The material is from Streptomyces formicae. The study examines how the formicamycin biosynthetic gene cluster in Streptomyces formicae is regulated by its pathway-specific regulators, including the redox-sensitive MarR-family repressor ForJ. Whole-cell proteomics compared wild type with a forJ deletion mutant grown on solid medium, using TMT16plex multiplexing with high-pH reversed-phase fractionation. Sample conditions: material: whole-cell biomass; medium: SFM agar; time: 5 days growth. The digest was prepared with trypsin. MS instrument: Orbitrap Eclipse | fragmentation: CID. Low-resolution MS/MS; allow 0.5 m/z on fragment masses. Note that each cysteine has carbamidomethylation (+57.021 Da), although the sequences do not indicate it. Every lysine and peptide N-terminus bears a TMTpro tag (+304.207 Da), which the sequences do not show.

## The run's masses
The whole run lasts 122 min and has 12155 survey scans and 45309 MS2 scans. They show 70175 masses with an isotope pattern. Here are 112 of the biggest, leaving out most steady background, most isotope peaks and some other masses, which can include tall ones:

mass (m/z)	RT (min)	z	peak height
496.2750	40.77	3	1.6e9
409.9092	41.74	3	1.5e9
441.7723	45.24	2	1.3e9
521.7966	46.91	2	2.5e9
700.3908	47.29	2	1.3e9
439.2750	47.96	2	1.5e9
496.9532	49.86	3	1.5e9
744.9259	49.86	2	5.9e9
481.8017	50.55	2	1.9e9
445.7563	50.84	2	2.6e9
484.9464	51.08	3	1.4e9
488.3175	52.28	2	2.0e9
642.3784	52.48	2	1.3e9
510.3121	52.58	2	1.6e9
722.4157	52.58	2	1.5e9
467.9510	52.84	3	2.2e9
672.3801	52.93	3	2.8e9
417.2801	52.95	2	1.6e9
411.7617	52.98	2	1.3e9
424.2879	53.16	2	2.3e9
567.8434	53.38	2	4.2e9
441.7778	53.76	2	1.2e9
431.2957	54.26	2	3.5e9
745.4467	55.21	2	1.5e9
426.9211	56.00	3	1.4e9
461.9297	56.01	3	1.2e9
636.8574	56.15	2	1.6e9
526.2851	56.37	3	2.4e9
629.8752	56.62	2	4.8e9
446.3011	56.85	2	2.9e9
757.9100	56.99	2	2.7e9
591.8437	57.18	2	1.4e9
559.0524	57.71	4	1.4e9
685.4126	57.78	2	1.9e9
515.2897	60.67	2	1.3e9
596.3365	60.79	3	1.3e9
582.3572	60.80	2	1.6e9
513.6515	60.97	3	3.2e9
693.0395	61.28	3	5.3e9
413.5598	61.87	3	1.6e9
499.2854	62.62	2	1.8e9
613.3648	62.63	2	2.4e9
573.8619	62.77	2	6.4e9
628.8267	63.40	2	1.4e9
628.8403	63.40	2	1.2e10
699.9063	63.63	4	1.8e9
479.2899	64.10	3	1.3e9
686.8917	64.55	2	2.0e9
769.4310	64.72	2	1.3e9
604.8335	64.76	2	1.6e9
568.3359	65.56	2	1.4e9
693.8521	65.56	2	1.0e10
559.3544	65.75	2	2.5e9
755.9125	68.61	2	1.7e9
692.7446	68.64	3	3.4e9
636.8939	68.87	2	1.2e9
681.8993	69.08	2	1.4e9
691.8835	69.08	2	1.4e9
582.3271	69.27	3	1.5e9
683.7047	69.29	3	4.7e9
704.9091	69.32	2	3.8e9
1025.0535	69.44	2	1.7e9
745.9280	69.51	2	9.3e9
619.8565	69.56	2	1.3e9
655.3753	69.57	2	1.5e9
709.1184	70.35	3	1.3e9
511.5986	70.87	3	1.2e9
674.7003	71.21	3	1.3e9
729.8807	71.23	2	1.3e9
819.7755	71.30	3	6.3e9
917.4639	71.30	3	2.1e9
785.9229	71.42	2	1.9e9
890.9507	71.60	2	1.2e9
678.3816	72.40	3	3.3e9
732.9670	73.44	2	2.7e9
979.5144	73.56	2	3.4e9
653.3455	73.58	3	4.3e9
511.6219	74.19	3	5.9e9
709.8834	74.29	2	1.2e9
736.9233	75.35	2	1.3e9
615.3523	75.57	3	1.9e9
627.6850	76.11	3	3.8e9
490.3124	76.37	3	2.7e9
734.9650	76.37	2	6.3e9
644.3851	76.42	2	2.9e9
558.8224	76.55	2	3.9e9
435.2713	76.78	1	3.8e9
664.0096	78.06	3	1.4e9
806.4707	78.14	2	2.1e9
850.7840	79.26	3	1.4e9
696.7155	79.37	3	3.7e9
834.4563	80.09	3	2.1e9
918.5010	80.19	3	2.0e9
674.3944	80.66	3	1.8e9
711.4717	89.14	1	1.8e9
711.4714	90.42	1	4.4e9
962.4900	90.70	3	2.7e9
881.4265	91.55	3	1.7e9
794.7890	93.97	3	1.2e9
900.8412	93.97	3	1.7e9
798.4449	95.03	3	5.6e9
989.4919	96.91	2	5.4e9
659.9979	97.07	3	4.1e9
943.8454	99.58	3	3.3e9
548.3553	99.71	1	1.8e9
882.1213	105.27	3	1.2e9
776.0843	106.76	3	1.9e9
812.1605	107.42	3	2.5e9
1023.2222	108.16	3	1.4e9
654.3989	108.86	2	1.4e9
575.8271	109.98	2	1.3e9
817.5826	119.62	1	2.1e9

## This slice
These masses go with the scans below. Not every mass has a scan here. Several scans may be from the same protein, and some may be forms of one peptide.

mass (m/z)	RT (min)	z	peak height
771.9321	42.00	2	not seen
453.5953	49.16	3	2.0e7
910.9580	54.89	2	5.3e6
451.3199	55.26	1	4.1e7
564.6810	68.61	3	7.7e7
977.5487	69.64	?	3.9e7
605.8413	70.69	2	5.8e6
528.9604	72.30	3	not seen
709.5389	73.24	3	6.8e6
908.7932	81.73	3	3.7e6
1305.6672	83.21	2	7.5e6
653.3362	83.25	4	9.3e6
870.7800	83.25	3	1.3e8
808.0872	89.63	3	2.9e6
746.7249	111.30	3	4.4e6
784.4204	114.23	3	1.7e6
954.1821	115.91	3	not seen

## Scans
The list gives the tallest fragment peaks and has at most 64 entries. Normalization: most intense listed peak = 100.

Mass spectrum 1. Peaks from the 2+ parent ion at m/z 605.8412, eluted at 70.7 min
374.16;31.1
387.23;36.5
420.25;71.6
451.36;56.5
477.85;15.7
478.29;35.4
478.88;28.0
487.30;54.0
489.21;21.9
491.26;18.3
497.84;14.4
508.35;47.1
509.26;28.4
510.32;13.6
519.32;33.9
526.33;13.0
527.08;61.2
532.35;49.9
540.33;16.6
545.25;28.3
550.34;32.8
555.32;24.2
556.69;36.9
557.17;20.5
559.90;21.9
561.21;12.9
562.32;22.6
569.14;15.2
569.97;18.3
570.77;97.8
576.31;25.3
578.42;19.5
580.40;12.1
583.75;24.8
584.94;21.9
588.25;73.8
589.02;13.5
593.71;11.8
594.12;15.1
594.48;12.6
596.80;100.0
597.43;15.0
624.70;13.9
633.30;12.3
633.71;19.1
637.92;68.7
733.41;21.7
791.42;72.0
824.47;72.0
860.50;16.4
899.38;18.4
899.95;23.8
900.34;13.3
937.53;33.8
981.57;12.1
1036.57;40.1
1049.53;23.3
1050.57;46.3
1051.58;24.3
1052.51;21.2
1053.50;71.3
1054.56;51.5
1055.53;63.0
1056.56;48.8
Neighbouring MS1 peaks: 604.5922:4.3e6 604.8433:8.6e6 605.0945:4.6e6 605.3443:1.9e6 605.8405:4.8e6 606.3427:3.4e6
What each peak is:
m/z 387.23: y3+ +LVR
m/z 791.42: y7+
m/z 420.25: b1+ +D
m/z 491.26: b2+ +A
m/z 824.47: b5+ +FGE
m/z 937.53: b6+ +L
m/z 1036.57: b7+ +V
m/z 555.32: y5-H2O+
m/z 596.80: parent-H2O++
Candidates:
* DAFGELVR, highly likely

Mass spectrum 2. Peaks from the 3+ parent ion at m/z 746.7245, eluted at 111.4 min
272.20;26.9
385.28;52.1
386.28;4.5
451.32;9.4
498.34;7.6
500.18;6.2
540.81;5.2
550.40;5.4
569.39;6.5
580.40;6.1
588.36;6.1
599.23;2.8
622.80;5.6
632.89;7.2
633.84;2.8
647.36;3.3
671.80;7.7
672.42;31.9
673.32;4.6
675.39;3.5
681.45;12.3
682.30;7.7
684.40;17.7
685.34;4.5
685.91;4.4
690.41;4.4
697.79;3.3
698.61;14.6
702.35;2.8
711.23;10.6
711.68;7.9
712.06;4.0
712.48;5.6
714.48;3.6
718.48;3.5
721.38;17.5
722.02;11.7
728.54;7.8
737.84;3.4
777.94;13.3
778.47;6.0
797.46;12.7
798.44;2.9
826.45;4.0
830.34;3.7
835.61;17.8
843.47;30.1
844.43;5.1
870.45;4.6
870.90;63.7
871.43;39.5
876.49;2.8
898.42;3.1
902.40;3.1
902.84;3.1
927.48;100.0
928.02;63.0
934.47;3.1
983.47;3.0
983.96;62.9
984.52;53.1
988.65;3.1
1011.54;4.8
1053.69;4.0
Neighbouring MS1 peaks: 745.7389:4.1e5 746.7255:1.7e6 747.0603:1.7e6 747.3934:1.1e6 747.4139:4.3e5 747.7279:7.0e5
What each peak is:
m/z 272.20: y2+ +PR
m/z 385.28: y3+ +L
m/z 498.34: y4+ +L
m/z 569.39: y5+ +A
m/z 684.40: y6+ +D
m/z 797.46: y7+ +L
m/z 1011.54: y9+ +DV
m/z 698.61: y13++
m/z 714.48: b3+ +FDF
m/z 843.47: b4+ +E
m/z 671.80: b9++
m/z 721.38: b10++ +V
m/z 777.94: b11++ +L
m/z 835.61: b12++ +D
m/z 870.90: b13++ +A
m/z 927.48: b14++ +L
m/z 983.96: b15++ +L
m/z 386.28: y3+ iso1
m/z 685.34: y6+ iso1
m/z 798.44: y7+ iso1
m/z 844.43: b4+ iso1
Candidates:
* FDFEPSAEDVLDALLPR, almost certain

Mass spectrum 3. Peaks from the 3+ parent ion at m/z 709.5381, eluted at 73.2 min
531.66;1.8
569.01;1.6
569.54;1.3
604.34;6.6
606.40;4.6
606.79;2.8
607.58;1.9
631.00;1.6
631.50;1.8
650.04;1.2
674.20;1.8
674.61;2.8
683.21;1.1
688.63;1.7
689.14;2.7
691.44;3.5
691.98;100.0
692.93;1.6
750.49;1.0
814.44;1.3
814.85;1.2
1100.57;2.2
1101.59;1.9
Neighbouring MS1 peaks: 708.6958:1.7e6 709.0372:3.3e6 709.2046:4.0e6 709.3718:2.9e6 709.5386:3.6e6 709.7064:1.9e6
What each peak is: no assignments
Candidates: not identified

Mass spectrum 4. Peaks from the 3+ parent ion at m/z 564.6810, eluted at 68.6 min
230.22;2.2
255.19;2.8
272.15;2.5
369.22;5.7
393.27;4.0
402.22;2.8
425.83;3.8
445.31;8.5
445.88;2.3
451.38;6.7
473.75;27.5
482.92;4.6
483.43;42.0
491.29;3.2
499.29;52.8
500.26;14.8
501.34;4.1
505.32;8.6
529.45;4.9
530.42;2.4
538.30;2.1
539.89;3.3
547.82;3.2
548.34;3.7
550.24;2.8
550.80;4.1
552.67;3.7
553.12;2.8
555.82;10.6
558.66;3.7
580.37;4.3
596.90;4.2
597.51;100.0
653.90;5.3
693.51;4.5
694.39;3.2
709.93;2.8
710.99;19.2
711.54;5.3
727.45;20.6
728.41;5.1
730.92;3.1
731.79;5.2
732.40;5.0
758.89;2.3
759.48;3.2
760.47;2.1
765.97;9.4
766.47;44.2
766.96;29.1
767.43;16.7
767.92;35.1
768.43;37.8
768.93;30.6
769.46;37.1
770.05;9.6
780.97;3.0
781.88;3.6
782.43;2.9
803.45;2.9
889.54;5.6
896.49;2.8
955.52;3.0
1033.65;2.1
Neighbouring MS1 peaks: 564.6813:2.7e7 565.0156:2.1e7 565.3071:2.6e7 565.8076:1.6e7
What each peak is:
m/z 272.15: y2+ +PR
m/z 499.29: y4+ +LN
m/z 727.45: y6+ +ID
m/z 955.52: y8+ +LD
m/z 483.43: b3++ +KLD
m/z 539.89: b4++ +I
m/z 597.51: b5++ +D
m/z 653.90: b6++ +L
m/z 710.99: b7++ +N
m/z 759.48: b8++ +P
m/z 255.19: y2-NH3+
m/z 500.26: y4+ iso1
m/z 728.41: y6+ iso1
Candidates:
* KLDIDLNPR, almost certain

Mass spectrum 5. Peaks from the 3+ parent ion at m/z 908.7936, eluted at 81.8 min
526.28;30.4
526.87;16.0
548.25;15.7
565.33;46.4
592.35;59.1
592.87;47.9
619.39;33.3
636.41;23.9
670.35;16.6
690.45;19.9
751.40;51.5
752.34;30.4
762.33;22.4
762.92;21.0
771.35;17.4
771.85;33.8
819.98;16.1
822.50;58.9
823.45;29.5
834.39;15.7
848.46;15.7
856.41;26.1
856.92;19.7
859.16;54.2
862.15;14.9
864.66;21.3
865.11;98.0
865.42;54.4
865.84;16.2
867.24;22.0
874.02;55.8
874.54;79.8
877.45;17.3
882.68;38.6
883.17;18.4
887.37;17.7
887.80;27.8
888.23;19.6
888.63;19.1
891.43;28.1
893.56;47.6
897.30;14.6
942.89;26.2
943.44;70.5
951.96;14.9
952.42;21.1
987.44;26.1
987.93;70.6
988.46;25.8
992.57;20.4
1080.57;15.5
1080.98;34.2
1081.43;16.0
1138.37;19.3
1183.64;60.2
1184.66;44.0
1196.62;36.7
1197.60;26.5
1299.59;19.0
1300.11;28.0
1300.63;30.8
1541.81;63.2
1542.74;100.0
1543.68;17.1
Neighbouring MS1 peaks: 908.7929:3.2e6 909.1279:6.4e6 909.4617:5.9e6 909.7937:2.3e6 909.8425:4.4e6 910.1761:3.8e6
What each peak is:
m/z 565.33: y2+ +KN
m/z 636.41: y3+ +A
m/z 751.40: y4+ +D
m/z 822.50: y5+ +A
m/z 1183.64: y8+ +PTY
m/z 592.35: y8++
m/z 867.24: y13++
m/z 992.57: b6+
m/z 1196.62: b8+ +GF
m/z 1541.81: b11+ +TDE
m/z 771.85: b11++
m/z 819.98: b12++ +P
m/z 952.42: b14++ +TY
m/z 987.93: b15++ +A
m/z 1080.98: b17++ +DA
m/z 762.33: b11-H2O++
m/z 752.34: y4+ iso1
m/z 823.45: y5+ iso1
m/z 1184.66: y8+ iso1
m/z 1197.60: b8+ iso1
Candidates:
* VVESWSGFTDEPTYADAKN, highly likely

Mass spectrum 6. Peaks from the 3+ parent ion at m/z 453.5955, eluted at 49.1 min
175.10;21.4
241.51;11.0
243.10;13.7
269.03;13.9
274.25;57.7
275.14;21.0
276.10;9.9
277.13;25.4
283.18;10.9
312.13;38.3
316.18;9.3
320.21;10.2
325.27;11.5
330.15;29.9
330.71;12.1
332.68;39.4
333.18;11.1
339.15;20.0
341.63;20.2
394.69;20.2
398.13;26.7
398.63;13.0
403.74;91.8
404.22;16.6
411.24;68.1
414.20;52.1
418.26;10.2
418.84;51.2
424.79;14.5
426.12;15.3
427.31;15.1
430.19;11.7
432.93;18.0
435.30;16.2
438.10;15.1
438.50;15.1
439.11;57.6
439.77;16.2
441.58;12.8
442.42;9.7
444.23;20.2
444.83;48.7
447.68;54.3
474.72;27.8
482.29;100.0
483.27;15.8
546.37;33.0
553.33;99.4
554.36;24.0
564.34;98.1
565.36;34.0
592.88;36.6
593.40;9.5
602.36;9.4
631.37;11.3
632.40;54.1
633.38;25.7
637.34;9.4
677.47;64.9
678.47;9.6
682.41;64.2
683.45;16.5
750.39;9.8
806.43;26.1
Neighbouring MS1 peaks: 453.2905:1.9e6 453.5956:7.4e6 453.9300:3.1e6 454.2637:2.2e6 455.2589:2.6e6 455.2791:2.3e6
What each peak is:
m/z 175.10: y1+ +R
m/z 312.13: y2+ +H
m/z 411.24: y3+ +V
m/z 482.29: y4+ +A
m/z 553.33: y5+ +A
m/z 277.13: y5++
m/z 682.41: y6+ +E
m/z 341.63: y6++
m/z 564.34: b3+ +TGT
m/z 677.47: b4+ +I
m/z 806.43: b5+ +E
m/z 403.74: b5++
m/z 439.11: b6++ +A
m/z 474.72: b7++ +A
m/z 592.88: b9++ +VH
m/z 546.37: b3-H2O+
m/z 435.30: a2+
m/z 447.68: parent-H2O+++
m/z 483.27: y4+ iso1
m/z 554.36: y5+ iso1
m/z 565.36: b3+ iso1
m/z 678.47: b4+ iso1
m/z 683.45: y6+ iso1
Candidates:
* TGTIEAAVHR, almost certain

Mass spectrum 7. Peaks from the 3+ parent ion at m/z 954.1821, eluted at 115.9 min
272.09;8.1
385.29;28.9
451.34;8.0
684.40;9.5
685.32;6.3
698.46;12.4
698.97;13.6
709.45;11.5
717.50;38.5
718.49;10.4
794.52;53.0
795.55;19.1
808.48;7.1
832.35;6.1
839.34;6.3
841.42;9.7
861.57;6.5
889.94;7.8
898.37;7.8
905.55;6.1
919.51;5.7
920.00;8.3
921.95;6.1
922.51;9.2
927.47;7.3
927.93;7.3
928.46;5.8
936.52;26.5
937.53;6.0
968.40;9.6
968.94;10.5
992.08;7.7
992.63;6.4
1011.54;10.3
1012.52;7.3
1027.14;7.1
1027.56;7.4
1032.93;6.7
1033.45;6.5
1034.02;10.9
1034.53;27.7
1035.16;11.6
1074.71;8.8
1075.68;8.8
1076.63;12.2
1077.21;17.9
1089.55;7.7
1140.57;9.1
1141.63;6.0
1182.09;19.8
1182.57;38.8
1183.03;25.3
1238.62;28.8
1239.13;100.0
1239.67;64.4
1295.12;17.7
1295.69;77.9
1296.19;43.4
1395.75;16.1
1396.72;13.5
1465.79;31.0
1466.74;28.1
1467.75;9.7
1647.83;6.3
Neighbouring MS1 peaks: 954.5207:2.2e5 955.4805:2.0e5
Compared with scan 2, the neutral mass is about 622.37 Da heavier. Recurring here: scan 2's y2+, y3+, y6+, y9+ and y13++. Moved by the same mass, divided by the ion's charge: that scan's b4+ to 1465.79 (b10+ here), b10++ to 1032.93 (b16++ here), b13++ to 1182.57 (b19++ here), b14++ to 1239.13 (b20++ here), b15++ to 1295.12 (b21++ here).
What each peak is:
m/z 272.09: y2+ +PR
m/z 385.29: y3+ +L
m/z 684.40: y6+ +DAL
m/z 1011.54: y9+ +DVL
m/z 1140.57: y10+ +E
m/z 1395.75: y13+ +PSA
m/z 698.46: y13++
m/z 717.50: b4+
m/z 927.47: b6+ +PL
m/z 1074.71: b7+ +F
m/z 1465.79: b10+ +DFE
m/z 1032.93: b16++
m/z 1182.57: b19++ +LDA
m/z 1239.13: b20++ +L
m/z 1295.12: b21++ +L
m/z 718.49: b4+ iso1
m/z 1012.52: y9+ iso1
m/z 1141.63: y10+ iso1
m/z 1396.72: y13+ iso1
m/z 1466.74: b10+ iso1
Candidates:
* GEILPLFDFEPSAEDVLDALLPR, highly likely

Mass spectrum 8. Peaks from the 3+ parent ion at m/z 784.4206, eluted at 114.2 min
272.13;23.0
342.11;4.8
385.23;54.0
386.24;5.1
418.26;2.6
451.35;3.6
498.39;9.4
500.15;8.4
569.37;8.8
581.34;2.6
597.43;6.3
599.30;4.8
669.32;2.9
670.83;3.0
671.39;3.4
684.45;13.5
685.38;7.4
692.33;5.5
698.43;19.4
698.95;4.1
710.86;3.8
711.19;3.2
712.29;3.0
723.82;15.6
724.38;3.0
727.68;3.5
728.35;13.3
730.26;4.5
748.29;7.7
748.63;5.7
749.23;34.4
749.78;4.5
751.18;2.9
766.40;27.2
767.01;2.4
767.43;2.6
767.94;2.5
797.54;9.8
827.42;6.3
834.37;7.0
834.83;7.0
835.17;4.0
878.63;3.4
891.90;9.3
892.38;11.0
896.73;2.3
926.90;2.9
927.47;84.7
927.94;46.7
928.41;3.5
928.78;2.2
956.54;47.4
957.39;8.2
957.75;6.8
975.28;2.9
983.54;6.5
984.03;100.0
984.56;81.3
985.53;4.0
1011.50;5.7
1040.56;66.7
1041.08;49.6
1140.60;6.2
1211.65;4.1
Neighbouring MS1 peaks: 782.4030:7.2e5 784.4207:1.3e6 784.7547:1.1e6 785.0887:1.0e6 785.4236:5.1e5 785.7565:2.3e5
Compared with scan 2, this peptide measures about 113.09 Da heavier. Shared peaks include scan 2's y2+, y3+, y4+, y5+, y6+, y7+ and y13++. Shifted by that mass, divided by the ion's charge: scan 2's b4+ to 956.54 (b5+ here), b9++ to 728.35 (b10++ here), b12++ to 892.38 (b13++ here), b13++ to 927.47 (b14++ here), b14++ to 984.03 (b15++ here).
What each peak is:
m/z 272.13: y2+ +PR
m/z 385.23: y3+ +L
m/z 498.39: y4+ +L
m/z 569.37: y5+ +A
m/z 684.45: y6+ +D
m/z 797.54: y7+ +L
m/z 698.43: y13++
m/z 418.26: b1+ +L
m/z 956.54: b5+
m/z 670.83: b9++
m/z 728.35: b10++ +D
m/z 892.38: b13++ +VLD
m/z 927.47: b14++ +A
m/z 984.03: b15++ +L
m/z 1040.56: b16++ +L
m/z 878.63: y8-H2O+
m/z 386.24: y3+ iso1
m/z 685.38: y6+ iso1
m/z 957.39: b5+ iso1
Candidates:
* LFDFEPSAEDVLDALLPR, almost certain

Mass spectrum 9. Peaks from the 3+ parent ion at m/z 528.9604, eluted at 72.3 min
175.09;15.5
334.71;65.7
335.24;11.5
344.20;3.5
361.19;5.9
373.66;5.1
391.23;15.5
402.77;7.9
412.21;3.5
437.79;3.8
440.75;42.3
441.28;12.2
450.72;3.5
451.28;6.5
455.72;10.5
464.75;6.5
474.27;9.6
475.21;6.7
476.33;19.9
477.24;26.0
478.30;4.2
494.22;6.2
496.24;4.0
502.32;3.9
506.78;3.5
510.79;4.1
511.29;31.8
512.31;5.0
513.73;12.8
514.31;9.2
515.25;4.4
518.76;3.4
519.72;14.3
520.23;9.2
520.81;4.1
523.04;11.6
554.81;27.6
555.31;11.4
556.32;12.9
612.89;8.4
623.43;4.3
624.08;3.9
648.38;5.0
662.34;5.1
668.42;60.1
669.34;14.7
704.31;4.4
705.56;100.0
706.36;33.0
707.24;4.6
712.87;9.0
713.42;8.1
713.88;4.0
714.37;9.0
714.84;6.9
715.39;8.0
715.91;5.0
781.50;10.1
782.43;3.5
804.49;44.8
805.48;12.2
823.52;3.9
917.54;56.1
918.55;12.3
What each peak is:
m/z 175.09: y1+ +R
m/z 361.19: y3+ +AD
m/z 474.27: y4+ +L
m/z 668.42: y6+ +HG
m/z 334.71: y6++
m/z 781.50: y7+ +L
m/z 391.23: y7++
m/z 440.75: y8++ +V
m/z 554.81: y10++ +LD
m/z 477.24: b2+ +GD
m/z 705.56: b4+ +LD
m/z 804.49: b5+ +V
m/z 917.54: b6+ +L
m/z 556.32: b8++ +HG
m/z 648.38: b10++ +LA
m/z 344.20: y3-NH3+
m/z 514.31: y5-NH3+
m/z 523.04: parent-H2O+++
m/z 478.30: b2+ iso1
m/z 669.34: y6+ iso1
m/z 706.36: b4+ iso1
m/z 782.43: y7+ iso1
m/z 805.48: b5+ iso1
m/z 918.55: b6+ iso1
Candidates:
* GDLDVLHGLADR, almost certain

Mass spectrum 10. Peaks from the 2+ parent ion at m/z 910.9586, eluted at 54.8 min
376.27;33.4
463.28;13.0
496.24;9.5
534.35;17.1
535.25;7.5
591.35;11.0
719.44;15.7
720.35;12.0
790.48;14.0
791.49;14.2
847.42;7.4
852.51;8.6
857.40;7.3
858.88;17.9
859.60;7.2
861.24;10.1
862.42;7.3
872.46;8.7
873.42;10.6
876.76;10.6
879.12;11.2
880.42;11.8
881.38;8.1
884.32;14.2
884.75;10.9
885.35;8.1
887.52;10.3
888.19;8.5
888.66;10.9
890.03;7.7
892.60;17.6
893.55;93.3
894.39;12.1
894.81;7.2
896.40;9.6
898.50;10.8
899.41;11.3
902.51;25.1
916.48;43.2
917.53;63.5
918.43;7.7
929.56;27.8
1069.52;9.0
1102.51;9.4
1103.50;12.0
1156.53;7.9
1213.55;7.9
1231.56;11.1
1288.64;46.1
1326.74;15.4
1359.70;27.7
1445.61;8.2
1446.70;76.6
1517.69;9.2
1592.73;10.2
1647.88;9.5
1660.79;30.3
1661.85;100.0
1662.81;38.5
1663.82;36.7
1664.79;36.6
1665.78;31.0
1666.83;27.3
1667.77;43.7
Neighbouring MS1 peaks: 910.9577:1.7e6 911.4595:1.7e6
What each peak is:
m/z 496.24: y4+
m/z 916.48: y8+
m/z 1102.51: y10+ +AD
m/z 1445.61: y15+
m/z 376.27: b1+ +A
m/z 463.28: b2+ +S
m/z 534.35: b3+ +A
m/z 591.35: b4+ +G
m/z 719.44: b6+ +GA
m/z 790.48: b7+ +A
m/z 898.50: y8-H2O+
m/z 899.41: y8-NH3+
m/z 1156.53: y11-NH3+
m/z 1213.55: y12-NH3+
m/z 887.52: b8-H2O+
m/z 535.25: b3+ iso1
Candidates:
* ASAGGAADYSGISYAR, highly likely

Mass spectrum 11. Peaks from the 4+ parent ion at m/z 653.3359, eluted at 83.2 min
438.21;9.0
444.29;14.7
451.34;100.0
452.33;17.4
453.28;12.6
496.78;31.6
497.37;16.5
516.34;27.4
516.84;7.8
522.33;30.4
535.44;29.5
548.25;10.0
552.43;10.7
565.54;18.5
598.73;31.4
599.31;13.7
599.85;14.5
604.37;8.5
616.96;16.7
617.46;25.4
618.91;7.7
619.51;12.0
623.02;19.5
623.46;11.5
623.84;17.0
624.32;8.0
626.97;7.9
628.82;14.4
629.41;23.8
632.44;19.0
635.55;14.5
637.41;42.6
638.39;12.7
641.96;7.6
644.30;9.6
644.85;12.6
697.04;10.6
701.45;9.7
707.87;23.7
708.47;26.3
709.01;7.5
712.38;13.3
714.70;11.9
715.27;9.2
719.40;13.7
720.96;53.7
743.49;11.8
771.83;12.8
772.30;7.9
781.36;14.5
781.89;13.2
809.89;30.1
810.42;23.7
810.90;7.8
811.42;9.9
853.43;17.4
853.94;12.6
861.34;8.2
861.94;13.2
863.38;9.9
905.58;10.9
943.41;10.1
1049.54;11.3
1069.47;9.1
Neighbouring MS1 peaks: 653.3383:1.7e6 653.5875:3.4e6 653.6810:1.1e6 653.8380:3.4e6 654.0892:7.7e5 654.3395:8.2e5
Compared with scan 5, this peptide measures about 114.04 Da lighter. Moved by the same mass: scan 5's y2+ to 451.34 (y1+ here), y3+ to 522.33 (y2+ here), y4+ to 637.41 (y3+ here), y5+ to 708.47 (y4+ here), y8+ to 1069.47 (y7+ here).
What each peak is:
m/z 451.34: y1+ +K
m/z 522.33: y2+ +A
m/z 637.41: y3+ +D
m/z 708.47: y4+ +A
m/z 1069.47: y7+ +PTY
m/z 535.44: y7++
m/z 707.87: y10++ +TDE
m/z 781.36: y11++ +F
m/z 809.89: y12++ +G
m/z 632.44: b3+ +VVE
m/z 719.40: b4+ +S
m/z 905.58: b5+ +W
m/z 496.78: b6++ +S
m/z 1049.54: b7+ +G
m/z 701.45: b4-H2O+
m/z 853.43: y13++ or y5-H2O+
m/z 452.33: y1+ iso1
m/z 638.39: y3+ iso1
Candidates:
* VVESWSGFTDEPTYADAK, almost certain

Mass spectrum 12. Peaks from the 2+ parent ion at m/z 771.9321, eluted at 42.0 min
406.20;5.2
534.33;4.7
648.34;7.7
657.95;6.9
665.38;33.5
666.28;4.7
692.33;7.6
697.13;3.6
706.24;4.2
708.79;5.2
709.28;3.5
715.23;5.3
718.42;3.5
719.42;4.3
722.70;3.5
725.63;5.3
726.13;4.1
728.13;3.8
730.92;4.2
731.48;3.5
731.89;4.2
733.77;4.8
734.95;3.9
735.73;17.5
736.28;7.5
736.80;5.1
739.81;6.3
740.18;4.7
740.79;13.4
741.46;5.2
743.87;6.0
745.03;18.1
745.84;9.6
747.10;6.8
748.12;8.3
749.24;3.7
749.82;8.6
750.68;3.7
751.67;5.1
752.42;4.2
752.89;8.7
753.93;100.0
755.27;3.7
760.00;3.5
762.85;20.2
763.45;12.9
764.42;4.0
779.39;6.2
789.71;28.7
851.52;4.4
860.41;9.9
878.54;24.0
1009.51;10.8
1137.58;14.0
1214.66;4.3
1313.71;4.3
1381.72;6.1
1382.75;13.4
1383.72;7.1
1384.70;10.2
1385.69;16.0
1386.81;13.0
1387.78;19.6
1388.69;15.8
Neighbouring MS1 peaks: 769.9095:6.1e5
What each peak is:
m/z 665.38: y7+
m/z 851.52: y9+ +SV
m/z 1009.51: y11+ +GT
m/z 1137.58: y12+ +Q
m/z 406.20: b1+ +T
m/z 534.33: b2+ +Q
m/z 692.33: b4+ +GT
m/z 779.39: b5+ +S
m/z 878.54: b6+ +V
m/z 1214.66: b10+
m/z 648.34: y7-NH3+
m/z 860.41: b6-H2O+
m/z 762.85: parent-H2O++
m/z 666.28: y7+ iso1
Candidates:
* TQGTSVPPAAGPR, almost certain

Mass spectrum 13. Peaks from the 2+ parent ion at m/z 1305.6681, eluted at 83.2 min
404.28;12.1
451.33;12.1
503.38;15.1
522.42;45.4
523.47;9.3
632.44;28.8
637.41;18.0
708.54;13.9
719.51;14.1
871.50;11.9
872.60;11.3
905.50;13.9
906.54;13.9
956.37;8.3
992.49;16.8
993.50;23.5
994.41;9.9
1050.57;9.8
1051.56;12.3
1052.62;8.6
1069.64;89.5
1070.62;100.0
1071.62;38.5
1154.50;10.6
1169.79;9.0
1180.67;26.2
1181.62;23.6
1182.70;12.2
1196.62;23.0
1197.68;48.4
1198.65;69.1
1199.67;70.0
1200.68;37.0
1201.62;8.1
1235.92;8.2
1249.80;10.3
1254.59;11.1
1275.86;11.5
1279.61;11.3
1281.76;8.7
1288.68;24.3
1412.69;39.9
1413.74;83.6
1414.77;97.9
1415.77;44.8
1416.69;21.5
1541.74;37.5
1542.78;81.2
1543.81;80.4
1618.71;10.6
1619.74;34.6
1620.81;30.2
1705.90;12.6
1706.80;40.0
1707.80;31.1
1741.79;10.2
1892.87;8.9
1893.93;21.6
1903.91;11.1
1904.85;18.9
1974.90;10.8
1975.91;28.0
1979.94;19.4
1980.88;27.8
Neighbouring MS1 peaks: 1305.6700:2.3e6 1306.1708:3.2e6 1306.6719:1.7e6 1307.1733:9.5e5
Same neutral mass as scan 11, in a different charge state and at about the same time. The peaks in common include that scan's b3+, b4+, b5+, y1+, y2+, y3+, y4+ and y7+.
What each peak is:
m/z 451.33: y1+ +K
m/z 522.42: y2+ +A
m/z 637.41: y3+ +D
m/z 708.54: y4+ +A
m/z 871.50: y5+ +Y
m/z 1069.64: y7+ +PT
m/z 1198.65: y8+ +E
m/z 1414.77: y10+ +TD
m/z 1618.71: y12+ +GF
m/z 1705.90: y13+ +S
m/z 404.28: b1+ +V
m/z 503.38: b2+ +V
m/z 632.44: b3+ +E
m/z 719.51: b4+ +S
m/z 905.50: b5+ +W
m/z 992.49: b6+ +S
m/z 1196.62: b8+ +GF
m/z 1412.69: b10+ +TD
m/z 1541.74: b11+ +E
m/z 1051.56: y7-H2O+
m/z 1180.67: y8-H2O+
m/z 523.47: y2+ iso1
m/z 1415.77: y10+ iso1
Candidates:
* VVESWSGFTDEPTYADAK, almost certain

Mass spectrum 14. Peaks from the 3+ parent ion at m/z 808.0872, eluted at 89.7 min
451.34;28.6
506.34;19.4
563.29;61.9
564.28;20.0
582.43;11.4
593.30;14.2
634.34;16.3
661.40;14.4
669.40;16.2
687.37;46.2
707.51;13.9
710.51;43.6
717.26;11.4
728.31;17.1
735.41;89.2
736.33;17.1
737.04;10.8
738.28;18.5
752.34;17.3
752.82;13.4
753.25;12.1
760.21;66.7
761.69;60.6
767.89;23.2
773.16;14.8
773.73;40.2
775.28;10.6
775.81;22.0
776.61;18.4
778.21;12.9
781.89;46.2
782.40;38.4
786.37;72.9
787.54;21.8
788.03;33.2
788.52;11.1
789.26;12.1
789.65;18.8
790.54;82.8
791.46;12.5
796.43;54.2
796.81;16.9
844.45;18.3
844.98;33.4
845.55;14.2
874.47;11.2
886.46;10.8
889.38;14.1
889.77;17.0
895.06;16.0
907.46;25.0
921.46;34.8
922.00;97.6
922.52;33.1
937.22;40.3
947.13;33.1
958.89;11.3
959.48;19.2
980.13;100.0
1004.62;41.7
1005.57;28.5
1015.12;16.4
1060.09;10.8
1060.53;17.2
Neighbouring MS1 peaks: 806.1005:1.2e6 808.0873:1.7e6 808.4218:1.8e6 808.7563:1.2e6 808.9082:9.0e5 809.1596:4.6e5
What each peak is:
m/z 506.34: y4+
m/z 563.29: y5+ +G
m/z 634.34: y6+ +A
m/z 735.41: y7+ +T
m/z 582.43: y11++
m/z 661.40: y13++ +AS
m/z 889.77: b6+
m/z 1004.62: b7+ +D
m/z 752.34: b12++
m/z 844.45: b14++ +LA
m/z 895.06: b15++ +T
m/z 1060.09: b19++
m/z 564.28: y5+ iso1
m/z 736.33: y7+ iso1
m/z 1005.57: b7+ iso1
Candidates:
* MVAGLLDPASDELATAGTTER, highly likely

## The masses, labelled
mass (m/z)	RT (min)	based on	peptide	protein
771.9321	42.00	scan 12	TQGTSVPPAAGPR	RNA polymerase sigma-70 factor (A0A291QBI9)
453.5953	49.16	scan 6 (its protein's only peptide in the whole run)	TGTIEAAVHR	Mycothiol-dependent maleylpyruvate isomerase metal-binding domain-containing protein (A0A291QL10) (rests on one peptide)
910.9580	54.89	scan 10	ASAGGAADYSGISYAR	Assimilatory nitrate reductase large subunit (A0A291Q7M0)
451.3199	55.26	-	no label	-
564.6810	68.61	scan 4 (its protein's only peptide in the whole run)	KLDIDLNPR	Putative lipoprotein (A0A291Q9Z6) (rests on one peptide)
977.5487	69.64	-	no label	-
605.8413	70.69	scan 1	DAFGELVR	RNA polymerase sigma-70 factor (A0A291QBI9)
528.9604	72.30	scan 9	GDLDVLHGLADR	Assimilatory nitrate reductase large subunit (A0A291Q7M0)
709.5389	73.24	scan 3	no label	-
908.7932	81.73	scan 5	VVESWSGFTDEPTYADAKN	atpG
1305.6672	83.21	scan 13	VVESWSGFTDEPTYADAK	atpG
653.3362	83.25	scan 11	VVESWSGFTDEPTYADAK	atpG
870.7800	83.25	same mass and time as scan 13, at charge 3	VVESWSGFTDEPTYADAK	atpG
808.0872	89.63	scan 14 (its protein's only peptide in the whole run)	MVAGLLDPASDELATAGTTER	2-epi-5-epi-valiolone synthase (A0A291Q1V0) (rests on one peptide)
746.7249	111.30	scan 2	FDFEPSAEDVLDALLPR	atpG
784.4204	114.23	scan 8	LFDFEPSAEDVLDALLPR	atpG
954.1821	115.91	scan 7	GEILPLFDFEPSAEDVLDALLPR	atpG

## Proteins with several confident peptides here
- Scans 1 and 12: 2 peptides of RNA polymerase sigma-70 factor (KY5_4051, A0A291QBI9). These scans cover residues 24-31 and 216-228 of its 245 residues.
- Scans 2, 5, 7, 8, 11 and 13: 5 peptides of ATP synthase gamma chain (atpG, A0A291QG19). These scans cover residues 134-152 and 209-231 of its 305 residues.
- Scans 9 and 10: 2 peptides of Assimilatory nitrate reductase large subunit (KY5_2530, A0A291Q7M0). These scans cover residues 479-490 and 511-526 of its 757 residues.